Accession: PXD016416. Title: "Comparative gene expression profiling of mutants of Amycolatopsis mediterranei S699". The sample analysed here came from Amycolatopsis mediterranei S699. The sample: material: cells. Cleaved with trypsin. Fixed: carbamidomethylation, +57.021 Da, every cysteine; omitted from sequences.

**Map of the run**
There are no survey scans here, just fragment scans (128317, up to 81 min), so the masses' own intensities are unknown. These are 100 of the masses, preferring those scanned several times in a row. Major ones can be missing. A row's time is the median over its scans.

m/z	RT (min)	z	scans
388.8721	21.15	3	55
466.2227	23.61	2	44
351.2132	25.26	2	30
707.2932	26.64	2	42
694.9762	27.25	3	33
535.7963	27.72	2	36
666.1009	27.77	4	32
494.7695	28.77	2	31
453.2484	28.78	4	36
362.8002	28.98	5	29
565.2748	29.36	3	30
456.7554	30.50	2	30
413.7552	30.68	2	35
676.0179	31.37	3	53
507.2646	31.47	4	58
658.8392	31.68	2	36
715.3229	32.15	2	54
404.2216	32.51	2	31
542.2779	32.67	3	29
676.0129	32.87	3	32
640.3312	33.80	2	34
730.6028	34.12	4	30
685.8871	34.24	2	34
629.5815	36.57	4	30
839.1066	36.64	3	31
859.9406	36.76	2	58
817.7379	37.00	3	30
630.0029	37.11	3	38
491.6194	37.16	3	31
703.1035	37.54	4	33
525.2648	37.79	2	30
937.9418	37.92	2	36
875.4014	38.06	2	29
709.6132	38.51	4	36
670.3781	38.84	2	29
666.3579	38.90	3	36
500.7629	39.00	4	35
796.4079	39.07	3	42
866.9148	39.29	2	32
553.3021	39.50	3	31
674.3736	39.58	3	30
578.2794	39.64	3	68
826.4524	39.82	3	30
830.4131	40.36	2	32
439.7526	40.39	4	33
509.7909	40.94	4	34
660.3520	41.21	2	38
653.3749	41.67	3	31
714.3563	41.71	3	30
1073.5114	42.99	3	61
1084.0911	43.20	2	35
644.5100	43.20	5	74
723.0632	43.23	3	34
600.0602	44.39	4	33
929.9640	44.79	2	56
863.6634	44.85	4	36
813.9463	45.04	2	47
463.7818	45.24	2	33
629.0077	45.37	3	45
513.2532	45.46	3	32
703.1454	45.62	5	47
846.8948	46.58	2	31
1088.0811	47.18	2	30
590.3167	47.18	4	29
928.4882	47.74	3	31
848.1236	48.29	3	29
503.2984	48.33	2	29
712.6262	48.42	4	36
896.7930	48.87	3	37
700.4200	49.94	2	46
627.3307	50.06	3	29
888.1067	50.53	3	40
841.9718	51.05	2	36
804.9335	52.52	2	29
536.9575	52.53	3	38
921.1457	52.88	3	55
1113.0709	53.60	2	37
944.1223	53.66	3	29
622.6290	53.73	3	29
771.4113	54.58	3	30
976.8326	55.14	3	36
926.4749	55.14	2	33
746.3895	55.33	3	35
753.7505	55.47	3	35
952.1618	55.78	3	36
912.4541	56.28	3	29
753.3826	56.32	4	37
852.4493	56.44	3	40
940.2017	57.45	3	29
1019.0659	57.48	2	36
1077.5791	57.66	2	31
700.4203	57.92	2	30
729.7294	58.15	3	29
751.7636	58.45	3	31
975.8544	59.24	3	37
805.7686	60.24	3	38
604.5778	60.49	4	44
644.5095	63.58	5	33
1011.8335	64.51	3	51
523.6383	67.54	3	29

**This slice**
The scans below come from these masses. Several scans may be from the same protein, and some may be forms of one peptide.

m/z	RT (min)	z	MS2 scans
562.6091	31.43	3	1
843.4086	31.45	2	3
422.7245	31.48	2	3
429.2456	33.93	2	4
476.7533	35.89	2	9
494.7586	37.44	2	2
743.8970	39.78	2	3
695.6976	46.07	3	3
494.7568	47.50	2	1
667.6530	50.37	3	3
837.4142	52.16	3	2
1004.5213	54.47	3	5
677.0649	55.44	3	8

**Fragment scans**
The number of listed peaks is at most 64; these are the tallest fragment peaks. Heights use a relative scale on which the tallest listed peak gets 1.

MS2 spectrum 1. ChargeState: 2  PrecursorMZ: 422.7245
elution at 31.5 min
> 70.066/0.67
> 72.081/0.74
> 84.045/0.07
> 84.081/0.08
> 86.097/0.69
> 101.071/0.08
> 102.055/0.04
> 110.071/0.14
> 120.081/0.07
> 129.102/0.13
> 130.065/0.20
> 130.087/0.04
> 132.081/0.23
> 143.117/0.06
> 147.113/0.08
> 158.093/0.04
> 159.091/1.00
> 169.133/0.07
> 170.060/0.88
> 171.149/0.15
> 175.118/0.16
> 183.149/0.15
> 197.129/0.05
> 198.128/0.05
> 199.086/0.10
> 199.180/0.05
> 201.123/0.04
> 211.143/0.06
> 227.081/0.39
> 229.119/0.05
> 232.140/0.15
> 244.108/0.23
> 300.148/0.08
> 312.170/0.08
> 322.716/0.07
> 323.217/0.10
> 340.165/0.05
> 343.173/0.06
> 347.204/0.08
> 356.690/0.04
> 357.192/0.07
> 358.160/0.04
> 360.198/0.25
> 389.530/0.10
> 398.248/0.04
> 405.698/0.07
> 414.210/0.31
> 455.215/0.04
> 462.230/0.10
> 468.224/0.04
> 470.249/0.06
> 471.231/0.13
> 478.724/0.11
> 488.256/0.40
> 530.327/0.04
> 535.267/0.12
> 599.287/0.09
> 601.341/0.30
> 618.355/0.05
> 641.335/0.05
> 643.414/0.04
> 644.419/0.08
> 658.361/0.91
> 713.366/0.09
Matched peaks: 84.045 Q-NH3 immonium | 86.097 L/I immonium | 101.071 Q immonium | 158.093 y1-NH3 | 159.091 W immonium | 175.118 y1 | 232.140 y2 | 244.108 b2 | 343.173 y3-NH3 | 357.192 b3 | 360.198 y3 | 414.210 p-NH3 2+ | 468.224 b4-NH3 | 470.249 y4-H2O | 471.231 y4-NH3 | 488.256 y4 | 601.341 y5 | 641.335 y6-NH3 | 658.361 y6
First choice: WGLQQGR, probability 0.99

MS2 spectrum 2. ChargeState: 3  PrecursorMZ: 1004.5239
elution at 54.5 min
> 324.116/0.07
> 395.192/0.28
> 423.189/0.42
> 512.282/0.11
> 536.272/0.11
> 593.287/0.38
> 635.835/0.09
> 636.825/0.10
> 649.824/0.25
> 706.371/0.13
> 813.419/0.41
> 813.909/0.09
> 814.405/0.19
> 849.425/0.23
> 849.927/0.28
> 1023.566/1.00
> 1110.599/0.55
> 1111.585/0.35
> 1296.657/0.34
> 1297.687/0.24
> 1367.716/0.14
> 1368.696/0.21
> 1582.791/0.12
Matched peaks: 324.116 b3-NH3 | 423.189 b4-NH3 | 512.282 y9 2+ | 536.272 b5-NH3 | 593.287 b12-H2O 2+ | 649.824 b13-H2O 2+ | 706.371 b14-H2O 2+ | 813.419 y7 | 813.909 b16-H2O 2+ | 814.405 b16-NH3 2+ | 849.425 b17-H2O 2+ | 849.927 b17-NH3 2+ | 1023.566 y9 | 1110.599 y10 | 1296.657 y11 | 1367.716 y12 | 1582.791 y14
First choice: QPDVLAANAEHGIISQAWSPIGGITFYR, probability 0.60 or something else, probability 0.40

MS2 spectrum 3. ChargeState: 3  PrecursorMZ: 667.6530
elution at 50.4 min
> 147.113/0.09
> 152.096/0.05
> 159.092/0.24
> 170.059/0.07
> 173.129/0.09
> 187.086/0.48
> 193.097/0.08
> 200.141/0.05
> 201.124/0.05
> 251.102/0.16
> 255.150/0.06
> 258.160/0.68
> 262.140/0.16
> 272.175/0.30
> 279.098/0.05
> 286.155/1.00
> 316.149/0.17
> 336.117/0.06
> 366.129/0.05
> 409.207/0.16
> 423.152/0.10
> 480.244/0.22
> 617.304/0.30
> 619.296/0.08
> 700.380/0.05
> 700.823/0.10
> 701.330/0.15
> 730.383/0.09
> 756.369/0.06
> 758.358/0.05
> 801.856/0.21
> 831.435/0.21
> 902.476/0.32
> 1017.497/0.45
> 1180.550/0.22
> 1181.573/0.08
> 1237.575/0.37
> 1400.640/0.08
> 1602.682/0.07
Matched peaks: 147.113 y1 | 159.092 W immonium | 173.129 int(IS-CO) | 201.124 int(IS) | 251.102 int(DY-CO) | 258.160 a2 | 262.140 y2 | 279.098 int(DY) | 286.155 b2 | 316.149 int(ISD) | 336.117 int(DYG) | 366.129 int(SDY) | 409.207 y3 | 423.152 int(SDYG) | 480.244 y4 | 617.304 y5 | 619.296 y11 2+ | 700.823 y12 2+ | 701.330 y12 2+ isotope | 730.383 y6 | 801.856 y14 2+ | 831.435 y7 | 902.476 y8 | 1017.497 y9 | 1180.550 y10 | 1237.575 y11 | 1400.640 y12 | 1602.682 y14
First choice: VWISDYGYDATLHAFDK, probability 0.99

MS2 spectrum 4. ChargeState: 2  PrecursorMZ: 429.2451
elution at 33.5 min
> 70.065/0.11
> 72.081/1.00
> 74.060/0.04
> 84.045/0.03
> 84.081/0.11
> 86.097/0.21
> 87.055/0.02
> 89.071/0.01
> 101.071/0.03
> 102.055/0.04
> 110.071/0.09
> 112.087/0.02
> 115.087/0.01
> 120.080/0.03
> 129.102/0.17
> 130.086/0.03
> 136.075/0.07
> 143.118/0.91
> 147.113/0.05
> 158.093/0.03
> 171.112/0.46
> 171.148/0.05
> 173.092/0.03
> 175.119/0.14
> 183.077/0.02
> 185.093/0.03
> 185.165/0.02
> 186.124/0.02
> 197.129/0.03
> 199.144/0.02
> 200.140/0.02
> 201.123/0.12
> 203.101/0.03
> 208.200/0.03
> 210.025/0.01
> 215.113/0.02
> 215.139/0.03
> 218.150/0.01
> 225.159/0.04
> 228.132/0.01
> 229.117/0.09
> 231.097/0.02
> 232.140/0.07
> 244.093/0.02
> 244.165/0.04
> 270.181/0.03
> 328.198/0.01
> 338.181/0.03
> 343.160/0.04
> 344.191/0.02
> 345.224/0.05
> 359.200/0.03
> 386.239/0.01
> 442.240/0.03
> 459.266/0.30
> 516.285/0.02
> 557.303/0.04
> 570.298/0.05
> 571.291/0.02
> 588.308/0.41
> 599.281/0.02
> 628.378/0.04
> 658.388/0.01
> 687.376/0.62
Matched peaks: 72.081 V immonium | 84.045 E-H2O immonium | 86.097 L/I immonium | 87.055 N immonium | 102.055 E immonium | 112.087 R-NH3 immonium | 143.118 a2 | 158.093 y1-NH3 | 171.112 b2 | 171.148 int(VV-CO) | 175.119 y1 | 199.144 int(VV) | 200.140 int(NI-CO) | 201.123 int(VE-CO) | 215.113 y2-NH3 | 228.132 int(NI) | 229.117 int(VE) | 232.140 y2 | 244.093 int(EN) | 270.181 b3 | 328.198 y3-NH3 | 343.160 int(VEN) | 344.191 y6 2+ | 345.224 y3 | 442.240 y4-NH3 | 459.266 y4 | 570.298 y5-H2O | 588.308 y5 | 687.376 y6
First choice: AVVENIGR, probability 0.99

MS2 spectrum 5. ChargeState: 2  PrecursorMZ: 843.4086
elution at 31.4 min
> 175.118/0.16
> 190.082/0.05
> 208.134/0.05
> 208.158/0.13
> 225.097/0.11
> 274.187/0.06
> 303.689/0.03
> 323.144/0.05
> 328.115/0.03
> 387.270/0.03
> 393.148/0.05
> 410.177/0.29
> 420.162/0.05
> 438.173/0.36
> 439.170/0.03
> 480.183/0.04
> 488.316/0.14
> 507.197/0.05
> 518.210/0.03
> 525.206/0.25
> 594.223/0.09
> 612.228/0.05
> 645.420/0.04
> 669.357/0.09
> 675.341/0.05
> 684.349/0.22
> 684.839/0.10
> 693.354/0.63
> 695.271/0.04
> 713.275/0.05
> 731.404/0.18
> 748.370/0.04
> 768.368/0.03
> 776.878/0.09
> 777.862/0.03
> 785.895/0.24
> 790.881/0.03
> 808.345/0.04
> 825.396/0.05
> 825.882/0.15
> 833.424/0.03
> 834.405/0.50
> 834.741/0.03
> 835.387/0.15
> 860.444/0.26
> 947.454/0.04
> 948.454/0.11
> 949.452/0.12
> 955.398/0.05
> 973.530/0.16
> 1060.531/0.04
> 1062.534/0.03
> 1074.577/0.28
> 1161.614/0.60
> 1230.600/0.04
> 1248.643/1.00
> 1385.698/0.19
Matched peaks: 175.118 y1 | 225.097 int(HS) | 274.187 y2 | 323.144 int(GQH) | 387.270 y3 | 410.177 a4 | 420.162 b4-H2O | 438.173 b4 | 488.316 y4 | 507.197 b5-H2O | 525.206 b5 | 594.223 b6-H2O | 612.228 b6 | 684.349 y12-H2O 2+ | 684.839 y12-NH3 2+ | 693.354 y12 2+ | 695.271 b7-H2O | 713.275 b7 | 731.404 y6 | 748.370 y13-H2O 2+ | 776.878 y14-H2O 2+ | 785.895 y14 2+ | 834.405 p-H2O 2+ | 860.444 y7 | 955.398 b9 | 973.530 y8 | 1074.577 y9 | 1161.614 y10 | 1248.643 y11 | 1385.698 y12
First choice: DGQHSSTLENETIVR, probability 0.99

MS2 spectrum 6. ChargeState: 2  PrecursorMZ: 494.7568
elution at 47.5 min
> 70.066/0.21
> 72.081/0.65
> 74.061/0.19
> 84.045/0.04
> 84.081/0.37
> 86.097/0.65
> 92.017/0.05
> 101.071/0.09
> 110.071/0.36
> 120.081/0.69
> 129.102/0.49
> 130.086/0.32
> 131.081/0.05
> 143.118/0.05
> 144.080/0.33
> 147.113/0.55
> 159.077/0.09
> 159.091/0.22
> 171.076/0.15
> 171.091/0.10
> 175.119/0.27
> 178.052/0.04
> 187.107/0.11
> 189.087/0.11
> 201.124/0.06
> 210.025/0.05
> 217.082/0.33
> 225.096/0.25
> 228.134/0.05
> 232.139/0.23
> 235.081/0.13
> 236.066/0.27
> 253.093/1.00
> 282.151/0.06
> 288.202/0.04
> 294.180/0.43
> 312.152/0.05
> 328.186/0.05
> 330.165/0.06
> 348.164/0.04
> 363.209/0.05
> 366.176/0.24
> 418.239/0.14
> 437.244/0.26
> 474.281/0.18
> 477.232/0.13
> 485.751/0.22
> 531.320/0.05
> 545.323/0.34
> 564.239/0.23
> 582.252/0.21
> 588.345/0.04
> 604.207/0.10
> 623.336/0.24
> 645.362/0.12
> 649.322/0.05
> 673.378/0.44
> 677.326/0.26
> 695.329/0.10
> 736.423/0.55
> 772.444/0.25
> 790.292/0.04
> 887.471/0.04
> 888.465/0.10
Matched peaks: 84.045 E-H2O immonium | 84.081 K-NH3 immonium | 86.097 L/I immonium | 110.071 H immonium | 120.081 F immonium | 129.102 y1-H2O | 130.086 y1-NH3 | 147.113 y1 | 189.087 int(ES-CO) | 201.124 int(SL) | 217.082 int(ES) | 225.096 a2 | 235.081 b2-H2O | 253.093 b2 | 294.180 y2 | 312.152 int(LES-H2O) | 330.165 int(LES) | 348.164 b3-H2O | 366.176 b3 | 437.244 y7 2+ | 477.232 int(ESLF) | 485.751 p-H2O 2+ | 564.239 b5-H2O | 582.252 b5 | 623.336 y5 | 677.326 b6-H2O | 695.329 b6 | 736.423 y6
First choice: DHLESLFK, probability 0.99

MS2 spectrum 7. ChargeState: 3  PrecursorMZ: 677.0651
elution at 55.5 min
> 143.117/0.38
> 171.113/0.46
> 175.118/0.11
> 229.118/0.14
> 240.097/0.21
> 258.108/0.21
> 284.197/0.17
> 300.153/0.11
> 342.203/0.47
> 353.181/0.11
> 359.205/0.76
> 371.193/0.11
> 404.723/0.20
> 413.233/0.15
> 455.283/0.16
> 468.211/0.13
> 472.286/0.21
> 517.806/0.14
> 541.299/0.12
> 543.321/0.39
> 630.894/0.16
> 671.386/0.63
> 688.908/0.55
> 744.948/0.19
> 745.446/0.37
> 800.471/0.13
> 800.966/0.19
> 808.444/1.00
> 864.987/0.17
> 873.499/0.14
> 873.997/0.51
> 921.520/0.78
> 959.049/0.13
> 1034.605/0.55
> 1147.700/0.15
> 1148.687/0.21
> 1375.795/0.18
Matched peaks: 143.117 a2 | 171.113 b2 | 175.118 y1 | 229.118 int(ID) | 240.097 int(EQ-H2O) | 258.108 int(EQ) | 284.197 b3 | 300.153 int(GIE) | 342.203 int(IDL) | 353.181 int(IEQ-H2O) | 359.205 y3 | 371.193 int(IEQ) | 404.723 y7 2+ | 413.233 b4 | 455.283 int(IDLL) | 472.286 y4 | 517.806 y9 2+ | 541.299 b5 | 543.321 y5 | 630.894 y11 2+ | 671.386 y6 | 744.948 y13 2+ | 800.471 y14-NH3 2+ | 800.966 y14-NH3 2+ isotope | 808.444 y7 | 864.987 y15-NH3 2+ | 873.499 y15 2+ | 921.520 y8 | 1034.605 y9 | 1147.700 y10 | 1375.795 y12
First choice: LGIEQIDLLILHQALPSR, probability 0.99

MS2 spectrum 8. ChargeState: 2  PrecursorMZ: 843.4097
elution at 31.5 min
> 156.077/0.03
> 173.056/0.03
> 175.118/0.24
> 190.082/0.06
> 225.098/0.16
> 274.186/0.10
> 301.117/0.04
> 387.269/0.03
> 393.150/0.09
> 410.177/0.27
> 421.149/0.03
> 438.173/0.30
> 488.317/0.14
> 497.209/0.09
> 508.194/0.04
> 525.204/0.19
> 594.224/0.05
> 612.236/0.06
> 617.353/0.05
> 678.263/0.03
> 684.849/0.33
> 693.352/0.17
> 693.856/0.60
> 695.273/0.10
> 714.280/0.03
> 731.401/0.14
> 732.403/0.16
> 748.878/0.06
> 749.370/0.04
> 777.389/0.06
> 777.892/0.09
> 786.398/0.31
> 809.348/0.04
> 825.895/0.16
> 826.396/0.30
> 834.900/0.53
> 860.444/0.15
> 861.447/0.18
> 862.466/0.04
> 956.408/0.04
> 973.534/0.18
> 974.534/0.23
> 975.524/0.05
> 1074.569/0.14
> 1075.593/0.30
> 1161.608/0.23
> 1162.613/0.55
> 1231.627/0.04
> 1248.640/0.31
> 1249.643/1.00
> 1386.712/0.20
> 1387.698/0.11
Same precursor as scan 5 and at about the same time. Recurring here: scan 5's y4, y6, y7, y8, y9, y10, y11 and y12 2+.
Matched peaks: 173.056 b2 | 175.118 y1 | 225.098 int(HS) | 274.186 y2 | 301.117 b3 | 387.269 y3 | 410.177 a4 | 421.149 b4-NH3 | 438.173 b4 | 488.317 y4 | 497.209 a5 | 525.204 b5 | 594.224 b6-H2O | 612.236 b6 | 617.353 y5 | 693.352 y12 2+ | 695.273 b7-H2O | 731.401 y6 | 748.878 y13-NH3 2+ | 777.389 y14-NH3 2+ | 777.892 y14-NH3 2+ isotope | 809.348 b8-NH3 | 834.900 p-NH3 2+ | 860.444 y7 | 973.534 y8 | 1074.569 y9 | 1161.608 y10 | 1248.640 y11
First choice: DGQHSSTLENETIVR, probability 0.99

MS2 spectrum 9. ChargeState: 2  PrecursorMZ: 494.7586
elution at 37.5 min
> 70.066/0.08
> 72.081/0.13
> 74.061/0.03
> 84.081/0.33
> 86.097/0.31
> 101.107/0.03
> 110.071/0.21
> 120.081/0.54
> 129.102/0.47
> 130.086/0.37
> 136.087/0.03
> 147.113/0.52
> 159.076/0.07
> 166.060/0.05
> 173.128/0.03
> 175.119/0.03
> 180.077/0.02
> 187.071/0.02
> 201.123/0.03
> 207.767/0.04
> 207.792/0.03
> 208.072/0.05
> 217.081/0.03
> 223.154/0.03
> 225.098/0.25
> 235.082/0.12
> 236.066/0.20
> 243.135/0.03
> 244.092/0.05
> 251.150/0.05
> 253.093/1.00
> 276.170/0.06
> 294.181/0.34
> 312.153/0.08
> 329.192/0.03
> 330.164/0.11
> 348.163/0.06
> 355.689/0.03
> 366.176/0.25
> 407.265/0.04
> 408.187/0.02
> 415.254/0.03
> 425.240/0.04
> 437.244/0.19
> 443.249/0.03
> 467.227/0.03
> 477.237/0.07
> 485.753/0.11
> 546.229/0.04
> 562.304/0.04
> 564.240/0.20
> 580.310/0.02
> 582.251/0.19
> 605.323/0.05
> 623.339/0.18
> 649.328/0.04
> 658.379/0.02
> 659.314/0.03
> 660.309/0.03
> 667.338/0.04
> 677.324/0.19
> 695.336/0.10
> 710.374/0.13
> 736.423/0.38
The same precursor as scan 6, but 10 min earlier. Shared peaks include scan 6's b3, b5, b6, y1, y2, y5, y6 and y7 2+.
Matched peaks: 84.081 K-NH3 immonium | 86.097 L/I immonium | 101.107 K immonium | 110.071 H immonium | 120.081 F immonium | 129.102 y1-H2O | 130.086 y1-NH3 | 147.113 y1 | 173.128 int(SL-CO) | 201.123 int(SL) | 217.081 int(ES) | 223.154 int(HL-CO) | 225.098 a2 | 235.082 b2-H2O | 243.135 int(LE) | 251.150 int(HL) | 253.093 b2 | 276.170 y2-H2O | 294.181 y2 | 312.153 int(LES-H2O) | 330.164 int(LES) | 348.163 b3-H2O | 366.176 b3 | 407.265 y3 | 437.244 y7 2+ | 443.249 int(LESL) | 467.227 int(HLES) | 477.237 int(ESLF) | 485.753 p-H2O 2+ | 564.240 b5-H2O | 582.251 b5 | 605.323 y5-H2O | 623.339 y5 | 667.338 a6 | 677.324 b6-H2O | 695.336 b6 | 736.423 y6
First choice: DHLESLFK, probability 0.99

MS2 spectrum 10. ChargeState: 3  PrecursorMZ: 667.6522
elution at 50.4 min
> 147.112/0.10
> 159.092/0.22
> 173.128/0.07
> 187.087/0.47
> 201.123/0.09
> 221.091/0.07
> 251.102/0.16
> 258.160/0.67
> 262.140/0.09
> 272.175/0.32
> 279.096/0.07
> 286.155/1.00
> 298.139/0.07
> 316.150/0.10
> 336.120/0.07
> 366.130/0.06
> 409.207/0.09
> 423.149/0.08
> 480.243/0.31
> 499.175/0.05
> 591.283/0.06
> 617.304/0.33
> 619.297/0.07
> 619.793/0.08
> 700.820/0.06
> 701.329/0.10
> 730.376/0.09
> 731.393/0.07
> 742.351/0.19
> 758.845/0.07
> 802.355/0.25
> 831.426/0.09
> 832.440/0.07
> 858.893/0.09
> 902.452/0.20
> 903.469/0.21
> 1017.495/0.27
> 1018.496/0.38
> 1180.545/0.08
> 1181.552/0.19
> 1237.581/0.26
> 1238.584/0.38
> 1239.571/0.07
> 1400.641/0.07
Same precursor as scan 3 and at about the same time. Shared peaks include that scan's y6, y7, y9, y10, y11, y11 2+, y12 and y12 2+.
Matched peaks: 147.112 y1 | 159.092 W immonium | 173.128 int(IS-CO) | 201.123 int(IS) | 221.091 int(YG) | 251.102 int(DY-CO) | 258.160 a2 | 262.140 y2 | 279.096 int(DY) | 286.155 b2 | 298.139 int(ISD-H2O) | 316.150 int(ISD) | 336.120 int(DYG) | 366.130 int(SDY) | 409.207 y3 | 423.149 int(SDYG) | 480.243 y4 | 617.304 y5 | 619.297 y11 2+ | 619.793 y11 2+ isotope | 700.820 y12 2+ | 730.376 y6 | 831.426 y7 | 902.452 y8 | 1017.495 y9 | 1180.545 y10 | 1237.581 y11 | 1238.584 y11 isotope | 1400.641 y12
First choice: VWISDYGYDATLHAFDK, probability 0.99

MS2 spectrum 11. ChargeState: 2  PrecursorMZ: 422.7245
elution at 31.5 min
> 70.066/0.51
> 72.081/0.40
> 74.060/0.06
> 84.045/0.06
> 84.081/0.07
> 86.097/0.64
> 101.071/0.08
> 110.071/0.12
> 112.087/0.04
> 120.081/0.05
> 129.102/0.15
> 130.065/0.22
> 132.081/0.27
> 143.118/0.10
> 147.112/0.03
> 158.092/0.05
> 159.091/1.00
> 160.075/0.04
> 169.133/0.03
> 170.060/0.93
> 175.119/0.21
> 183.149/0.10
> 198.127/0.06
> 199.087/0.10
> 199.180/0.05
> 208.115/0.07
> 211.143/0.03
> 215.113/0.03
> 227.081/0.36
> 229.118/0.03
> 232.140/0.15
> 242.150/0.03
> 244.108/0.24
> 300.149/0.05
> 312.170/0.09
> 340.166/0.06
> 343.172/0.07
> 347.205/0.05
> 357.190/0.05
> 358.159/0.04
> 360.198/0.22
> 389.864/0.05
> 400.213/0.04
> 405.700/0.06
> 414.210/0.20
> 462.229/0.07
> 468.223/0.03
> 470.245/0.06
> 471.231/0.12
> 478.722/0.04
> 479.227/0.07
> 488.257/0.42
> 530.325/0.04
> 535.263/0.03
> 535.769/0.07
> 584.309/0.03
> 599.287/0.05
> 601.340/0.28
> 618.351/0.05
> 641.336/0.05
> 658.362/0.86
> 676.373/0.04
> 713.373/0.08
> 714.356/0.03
Same precursor as scan 1 and at about the same time. Shared peaks include that scan's b2, b3, y1, y2, y3, y4, y5 and y6.
Matched peaks: 84.045 Q-NH3 immonium | 86.097 L/I immonium | 101.071 Q immonium | 112.087 R-NH3 immonium | 158.092 y1-NH3 | 159.091 W immonium | 175.119 y1 | 215.113 y2-NH3 | 232.140 y2 | 242.150 int(LQ) | 244.108 b2 | 343.172 y3-NH3 | 357.190 b3 | 360.198 y3 | 414.210 p-NH3 2+ | 468.223 b4-NH3 | 470.245 y4-H2O | 471.231 y4-NH3 | 488.257 y4 | 584.309 y5-NH3 | 601.340 y5 | 641.336 y6-NH3 | 658.362 y6
First choice: WGLQQGR, probability 0.99

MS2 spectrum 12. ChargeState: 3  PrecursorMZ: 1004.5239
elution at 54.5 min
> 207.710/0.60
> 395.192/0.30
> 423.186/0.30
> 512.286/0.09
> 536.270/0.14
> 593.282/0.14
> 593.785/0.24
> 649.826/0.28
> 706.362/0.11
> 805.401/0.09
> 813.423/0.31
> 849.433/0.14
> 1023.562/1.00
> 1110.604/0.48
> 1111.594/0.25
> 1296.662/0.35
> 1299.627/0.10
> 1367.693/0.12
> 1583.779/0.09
Matched peaks: 423.186 b4-NH3 | 512.286 y9 2+ | 536.270 b5-NH3 | 593.282 b12-H2O 2+ | 593.785 b12-NH3 2+ | 649.826 b13-H2O 2+ | 706.362 b14-H2O 2+ | 813.423 y7 | 849.433 b17-H2O 2+ | 1023.562 y9 | 1110.604 y10 | 1296.662 y11 | 1299.627 b13-NH3 | 1367.693 y12
First choice: QPDVLAANAEHGIISQAWSPIGGITFYR, probability 0.60 or something else, probability 0.40

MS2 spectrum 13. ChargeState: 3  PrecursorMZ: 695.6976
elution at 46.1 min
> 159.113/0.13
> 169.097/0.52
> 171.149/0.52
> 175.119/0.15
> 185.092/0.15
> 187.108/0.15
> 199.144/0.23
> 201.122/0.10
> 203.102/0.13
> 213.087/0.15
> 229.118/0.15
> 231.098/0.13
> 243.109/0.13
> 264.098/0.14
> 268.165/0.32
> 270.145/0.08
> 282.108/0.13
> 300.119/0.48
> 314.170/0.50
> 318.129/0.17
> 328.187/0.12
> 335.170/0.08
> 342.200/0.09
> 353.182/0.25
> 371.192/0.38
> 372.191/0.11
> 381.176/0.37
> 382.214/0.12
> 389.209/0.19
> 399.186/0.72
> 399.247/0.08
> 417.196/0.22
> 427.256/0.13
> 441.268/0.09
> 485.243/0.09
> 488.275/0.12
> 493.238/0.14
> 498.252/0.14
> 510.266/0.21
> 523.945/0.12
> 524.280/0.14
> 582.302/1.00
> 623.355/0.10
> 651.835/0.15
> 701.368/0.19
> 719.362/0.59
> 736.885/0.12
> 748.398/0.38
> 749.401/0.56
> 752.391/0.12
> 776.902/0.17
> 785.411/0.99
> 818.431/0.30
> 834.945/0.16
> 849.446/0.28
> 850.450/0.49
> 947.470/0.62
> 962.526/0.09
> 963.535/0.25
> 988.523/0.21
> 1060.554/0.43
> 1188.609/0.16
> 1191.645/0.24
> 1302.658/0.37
Matched peaks: 159.113 int(SV-CO) | 169.097 int(PA) | 175.119 y1 | 187.108 int(SV) | 201.122 int(EV-CO) | 203.102 a2 | 213.087 b2-H2O | 229.118 int(EV) | 231.098 b2 | 243.109 int(NQ) | 268.165 int(VPA) | 300.119 b3-H2O | 318.129 b3 | 342.200 int(IEV) | 353.182 int(QIE-H2O) | 371.192 int(QIE) | 399.186 b4-H2O | 417.196 b4 | 498.252 b5-H2O | 510.266 int(PAVNQ) | 582.302 y4 | 623.355 int(PAVNQI) | 651.835 y10 2+ | 701.368 y11 2+ | 719.362 y5 | 736.885 y12 2+ | 752.391 b14 2+ | 776.902 y13-NH3 2+ | 785.411 y13 2+ | 818.431 y6 | 834.945 y14 2+ | 947.470 y7 | 1060.554 y8 | 1188.609 y9 | 1302.658 y10
First choice: ETSVVPAVNQIEVHPYFR, probability 0.99
Apparently also in the isolation window: VVDLLTPYVQGGK (2+), giving 199.144 b2 | 314.170 b3 | 427.256 b4 | 748.398 y7 | 849.446 y8 | 962.526 y9

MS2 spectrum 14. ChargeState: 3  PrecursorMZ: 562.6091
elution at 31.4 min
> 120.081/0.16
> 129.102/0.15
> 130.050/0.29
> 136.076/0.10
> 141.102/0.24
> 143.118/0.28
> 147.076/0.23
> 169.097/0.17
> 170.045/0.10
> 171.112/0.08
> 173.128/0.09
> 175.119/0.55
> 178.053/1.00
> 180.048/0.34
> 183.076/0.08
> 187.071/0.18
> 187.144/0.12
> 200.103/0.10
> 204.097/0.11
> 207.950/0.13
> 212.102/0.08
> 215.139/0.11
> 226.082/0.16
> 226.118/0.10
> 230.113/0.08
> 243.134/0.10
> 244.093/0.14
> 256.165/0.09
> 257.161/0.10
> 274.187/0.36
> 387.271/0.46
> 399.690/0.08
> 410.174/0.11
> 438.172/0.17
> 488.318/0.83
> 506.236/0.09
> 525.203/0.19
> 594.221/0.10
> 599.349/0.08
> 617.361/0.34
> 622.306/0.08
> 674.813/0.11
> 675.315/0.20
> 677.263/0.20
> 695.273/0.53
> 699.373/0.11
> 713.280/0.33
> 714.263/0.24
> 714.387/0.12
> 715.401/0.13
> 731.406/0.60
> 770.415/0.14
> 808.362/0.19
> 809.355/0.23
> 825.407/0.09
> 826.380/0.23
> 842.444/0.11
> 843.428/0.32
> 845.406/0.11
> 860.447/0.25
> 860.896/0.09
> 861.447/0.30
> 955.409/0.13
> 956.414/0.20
Same neutral mass as scan 8, in a different charge state and at about the same time. Recurring here: scan 8's b5, y1, y2, y3, y4, y5, y6 and y7.
Matched peaks: 175.119 y1 | 187.144 int(TL-CO) | 215.139 int(TL) | 226.082 int(EN-H2O) | 243.134 int(LE) | 244.093 int(EN) | 257.161 y2-NH3 | 274.187 y2 | 387.271 y3 | 410.174 a4 | 438.172 b4 | 488.318 y4 | 525.203 b5 | 594.221 b6-H2O | 599.349 y5-H2O | 617.361 y5 | 695.273 b7-H2O | 713.280 b7 | 731.406 y6 | 808.362 b8-H2O | 860.447 y7 | 955.409 b9
First choice: DGQHSSTLENETIVR, probability 0.99

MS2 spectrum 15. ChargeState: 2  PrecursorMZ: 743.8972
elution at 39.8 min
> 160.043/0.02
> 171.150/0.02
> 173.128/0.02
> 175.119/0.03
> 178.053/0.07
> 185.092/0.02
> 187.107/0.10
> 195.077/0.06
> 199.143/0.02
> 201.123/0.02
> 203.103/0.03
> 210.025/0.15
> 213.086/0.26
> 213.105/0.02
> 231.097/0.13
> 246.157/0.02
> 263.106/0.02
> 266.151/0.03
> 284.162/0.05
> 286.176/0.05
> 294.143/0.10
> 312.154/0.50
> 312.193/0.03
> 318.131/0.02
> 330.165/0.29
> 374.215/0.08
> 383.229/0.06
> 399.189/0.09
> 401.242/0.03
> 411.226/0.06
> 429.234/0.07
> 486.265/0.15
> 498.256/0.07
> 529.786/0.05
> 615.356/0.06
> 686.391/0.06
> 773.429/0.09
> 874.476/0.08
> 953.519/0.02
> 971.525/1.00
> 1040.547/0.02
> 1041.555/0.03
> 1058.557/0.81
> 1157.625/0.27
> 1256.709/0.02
Matched peaks: 171.150 int(VV-CO) | 173.128 int(TV-CO) | 175.119 y1 | 185.092 int(SP) | 187.107 int(VS) | 199.143 int(VV) | 201.123 int(TV) | 203.103 a2 | 213.086 b2-H2O | 231.097 b2 | 246.157 y2 | 266.151 int(VSP-H2O) | 284.162 int(VSP) | 286.176 int(VVS) | 312.154 b3-H2O | 330.165 b3 | 374.215 y4 | 383.229 int(VVSP) | 401.242 a4 | 411.226 b4-H2O | 429.234 b4 | 486.265 y10 2+ | 498.256 b5-H2O | 529.786 y11 2+ | 615.356 y6 | 686.391 y7 | 773.429 y8 | 874.476 y9 | 953.519 y10-H2O | 971.525 y10 | 1040.547 y11-H2O | 1058.557 y11 | 1157.625 y12 | 1256.709 y13
First choice: ETVVSPTSAQLGAAR, probability 0.99

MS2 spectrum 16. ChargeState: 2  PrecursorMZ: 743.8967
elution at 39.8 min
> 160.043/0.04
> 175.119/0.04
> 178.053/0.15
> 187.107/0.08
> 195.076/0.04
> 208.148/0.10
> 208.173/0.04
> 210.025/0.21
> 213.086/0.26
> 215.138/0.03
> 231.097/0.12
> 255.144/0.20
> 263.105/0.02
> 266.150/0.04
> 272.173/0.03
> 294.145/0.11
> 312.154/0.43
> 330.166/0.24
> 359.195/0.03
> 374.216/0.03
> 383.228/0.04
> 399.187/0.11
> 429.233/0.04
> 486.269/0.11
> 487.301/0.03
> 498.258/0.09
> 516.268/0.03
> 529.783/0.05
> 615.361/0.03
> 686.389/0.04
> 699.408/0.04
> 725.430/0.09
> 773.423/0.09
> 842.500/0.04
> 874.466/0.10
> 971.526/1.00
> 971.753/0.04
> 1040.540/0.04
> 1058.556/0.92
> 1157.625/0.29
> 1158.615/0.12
The same precursor as scan 15 and at about the same time. The peaks in common include that scan's y7, y8, y9, y10, y10 2+, y11, y11 2+ and y12.
Matched peaks: 175.119 y1 | 187.107 int(VS) | 213.086 b2-H2O | 231.097 b2 | 312.154 b3-H2O | 330.166 b3 | 374.216 y4 | 383.228 int(VVSP) | 429.233 b4 | 486.269 y10 2+ | 487.301 y5 | 498.258 b5-H2O | 516.268 b5 | 529.783 y11 2+ | 615.361 y6 | 686.389 y7 | 773.423 y8 | 874.466 y9 | 971.526 y10 | 1040.540 y11-H2O | 1058.556 y11 | 1157.625 y12
First choice: ETVVSPTSAQLGAAR, probability 0.99

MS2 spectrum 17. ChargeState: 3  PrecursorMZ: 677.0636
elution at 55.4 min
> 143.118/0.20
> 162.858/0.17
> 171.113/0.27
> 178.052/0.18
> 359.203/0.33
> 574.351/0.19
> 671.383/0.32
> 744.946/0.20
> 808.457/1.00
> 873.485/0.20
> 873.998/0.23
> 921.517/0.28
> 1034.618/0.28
Same precursor as scan 7 and at about the same time. Shared peaks include that scan's b2, y3, y6, y8, y9, y13 2+ and y15 2+.
Matched peaks: 143.118 a2 | 171.113 b2 | 359.203 y3 | 574.351 y10 2+ | 671.383 y6 | 744.946 y13 2+ | 873.485 y15 2+ | 921.517 y8 | 1034.618 y9
First choice: LGIEQIDLLILHQALPSR, probability 0.99

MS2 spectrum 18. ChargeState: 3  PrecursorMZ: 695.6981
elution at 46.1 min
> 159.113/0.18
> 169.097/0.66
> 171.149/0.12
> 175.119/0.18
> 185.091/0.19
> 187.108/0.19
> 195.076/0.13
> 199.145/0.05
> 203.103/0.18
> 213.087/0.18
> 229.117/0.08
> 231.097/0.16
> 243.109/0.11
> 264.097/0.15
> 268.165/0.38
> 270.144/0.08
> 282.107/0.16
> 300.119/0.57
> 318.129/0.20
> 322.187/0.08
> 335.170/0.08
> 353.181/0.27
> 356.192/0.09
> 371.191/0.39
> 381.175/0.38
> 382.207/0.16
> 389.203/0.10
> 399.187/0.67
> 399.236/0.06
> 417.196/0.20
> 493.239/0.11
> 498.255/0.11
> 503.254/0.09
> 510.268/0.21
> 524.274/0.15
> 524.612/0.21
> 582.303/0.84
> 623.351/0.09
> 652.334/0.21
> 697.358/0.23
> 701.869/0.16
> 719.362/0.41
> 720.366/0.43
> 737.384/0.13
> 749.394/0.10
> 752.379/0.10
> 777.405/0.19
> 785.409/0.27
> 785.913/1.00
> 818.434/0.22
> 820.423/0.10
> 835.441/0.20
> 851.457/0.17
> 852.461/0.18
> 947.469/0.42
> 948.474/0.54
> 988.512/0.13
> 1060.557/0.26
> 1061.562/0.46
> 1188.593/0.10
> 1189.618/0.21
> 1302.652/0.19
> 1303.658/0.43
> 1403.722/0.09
Same precursor as scan 13 and at about the same time. Shared peaks include scan 13's y1, y4, y5, y6, y7, y8, y10 and y13 2+.
Matched peaks: 175.119 y1 | 203.103 a2 | 213.087 b2-H2O | 231.097 b2 | 268.165 int(VPA) | 300.119 b3-H2O | 318.129 b3 | 322.187 y2 | 353.181 int(QIE-H2O) | 356.192 int(NQI) | 371.191 int(QIE) | 382.207 int(PAVN) | 389.203 a4 | 399.187 b4-H2O | 417.196 b4 | 498.255 b5-H2O | 510.268 int(PAVNQ) | 582.303 y4 | 623.351 int(PAVNQI) | 719.362 y5 | 785.409 y13 2+ | 818.434 y6 | 947.469 y7 | 1060.557 y8 | 1302.652 y10
First choice: ETSVVPAVNQIEVHPYFR, probability 0.99

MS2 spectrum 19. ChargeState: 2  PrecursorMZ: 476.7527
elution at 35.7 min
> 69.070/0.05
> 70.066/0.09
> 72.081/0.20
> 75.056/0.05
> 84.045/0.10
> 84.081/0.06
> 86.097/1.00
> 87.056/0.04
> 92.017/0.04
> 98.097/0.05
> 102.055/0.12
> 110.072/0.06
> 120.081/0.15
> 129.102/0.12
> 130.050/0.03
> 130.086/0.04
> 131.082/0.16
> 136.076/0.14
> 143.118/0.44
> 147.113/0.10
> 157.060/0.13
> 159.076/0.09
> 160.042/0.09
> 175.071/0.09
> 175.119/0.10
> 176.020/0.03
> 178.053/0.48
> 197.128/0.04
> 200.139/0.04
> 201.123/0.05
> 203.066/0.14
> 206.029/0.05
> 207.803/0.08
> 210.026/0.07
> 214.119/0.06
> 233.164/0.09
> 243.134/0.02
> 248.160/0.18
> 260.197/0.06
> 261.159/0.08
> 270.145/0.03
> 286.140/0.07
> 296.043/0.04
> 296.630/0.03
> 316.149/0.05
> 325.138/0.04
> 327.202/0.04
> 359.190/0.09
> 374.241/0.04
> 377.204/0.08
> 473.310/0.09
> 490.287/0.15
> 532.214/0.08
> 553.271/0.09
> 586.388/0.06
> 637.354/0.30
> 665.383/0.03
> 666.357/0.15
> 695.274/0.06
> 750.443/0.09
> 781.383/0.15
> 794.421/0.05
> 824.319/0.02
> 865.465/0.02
Matched peaks: 84.045 E-H2O immonium | 84.081 K-NH3 immonium | 86.097 L/I immonium | 102.055 E immonium | 120.081 F immonium | 129.102 y1-H2O | 130.086 y1-NH3 | 147.113 y1 | 175.071 a2 | 203.066 b2 | 248.160 y2 | 316.149 b3 | 359.190 y3-H2O | 374.241 int(IFI) | 377.204 y3 | 490.287 y4 | 637.354 y5 | 750.443 y6 | 865.465 y7
First choice: SDIFIETK, probability 0.99

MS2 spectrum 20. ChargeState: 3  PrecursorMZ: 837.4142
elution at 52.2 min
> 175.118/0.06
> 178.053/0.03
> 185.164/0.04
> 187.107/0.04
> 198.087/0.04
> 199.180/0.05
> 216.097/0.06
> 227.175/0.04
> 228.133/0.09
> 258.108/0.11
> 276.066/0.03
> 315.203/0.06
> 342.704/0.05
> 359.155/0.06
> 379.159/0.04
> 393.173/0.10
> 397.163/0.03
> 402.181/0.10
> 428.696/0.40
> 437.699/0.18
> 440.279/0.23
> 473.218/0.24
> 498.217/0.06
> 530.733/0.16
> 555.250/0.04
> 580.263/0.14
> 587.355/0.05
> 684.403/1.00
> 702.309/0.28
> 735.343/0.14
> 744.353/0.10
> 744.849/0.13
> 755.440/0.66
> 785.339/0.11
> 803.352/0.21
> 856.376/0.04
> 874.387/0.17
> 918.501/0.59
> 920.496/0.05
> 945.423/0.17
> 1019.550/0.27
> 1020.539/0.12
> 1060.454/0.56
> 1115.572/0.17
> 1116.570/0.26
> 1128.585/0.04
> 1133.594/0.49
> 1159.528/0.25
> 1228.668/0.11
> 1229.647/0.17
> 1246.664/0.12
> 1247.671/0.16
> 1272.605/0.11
Matched peaks: nothing assigned
First choice: unknown

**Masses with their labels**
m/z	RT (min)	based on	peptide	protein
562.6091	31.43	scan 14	DGQHSSTLENETIVR	Aldo/keto reductase (A0A9R0UB07)
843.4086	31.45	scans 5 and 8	DGQHSSTLENETIVR	Aldo/keto reductase (A0A9R0UB07)
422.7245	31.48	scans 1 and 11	WGLQQGR	Aldo/keto reductase (A0A9R0UB07)
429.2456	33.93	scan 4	AVVENIGR	Uncharacterized protein (A0A9R0U884)
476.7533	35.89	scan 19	SDIFIETK	Aldo/keto reductase (A0A9R0UB07)
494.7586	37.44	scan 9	DHLESLFK	Aldo/keto reductase (A0A9R0UB07)
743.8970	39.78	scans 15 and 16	ETVVSPTSAQLGAAR	Uncharacterized protein (A0A9R0U884)
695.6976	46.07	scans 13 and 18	ETSVVPAVNQIEVHPYFR	Aldo/keto reductase (A0A9R0UB07)
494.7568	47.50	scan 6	DHLESLFK	Aldo/keto reductase (A0A9R0UB07)
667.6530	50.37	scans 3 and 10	VWISDYGYDATLHAFDK	Aldo/keto reductase (A0A9R0UB07)
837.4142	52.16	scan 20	unknown	-
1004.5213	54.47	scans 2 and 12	QPDVLAANAEHGIISQAWSPIGGITFYR (uncertain)	Aldo/keto reductase (A0A9R0UB07), if the peptide is right
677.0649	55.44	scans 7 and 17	LGIEQIDLLILHQALPSR	Aldo/keto reductase (A0A9R0UB07)

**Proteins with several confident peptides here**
- Scans 1, 3, 5, 6, 7, 8, 9, 10, 11, 13, 14, 17, 18 and 19: 7 peptides of Aldo/keto reductase (RAM_29470, A0A9R0UB07). These scans cover residues 67-91, 96-113, 144-169, 198-212 and 228-234 of its 293 residues. Scans 2 and 12 may belong here too.
- Scans 4, 15 and 16: 2 peptides of Uncharacterized protein (RAM_14325, A0A9R0U884). These scans cover residues 5-19 and 31-38 of its 99 residues.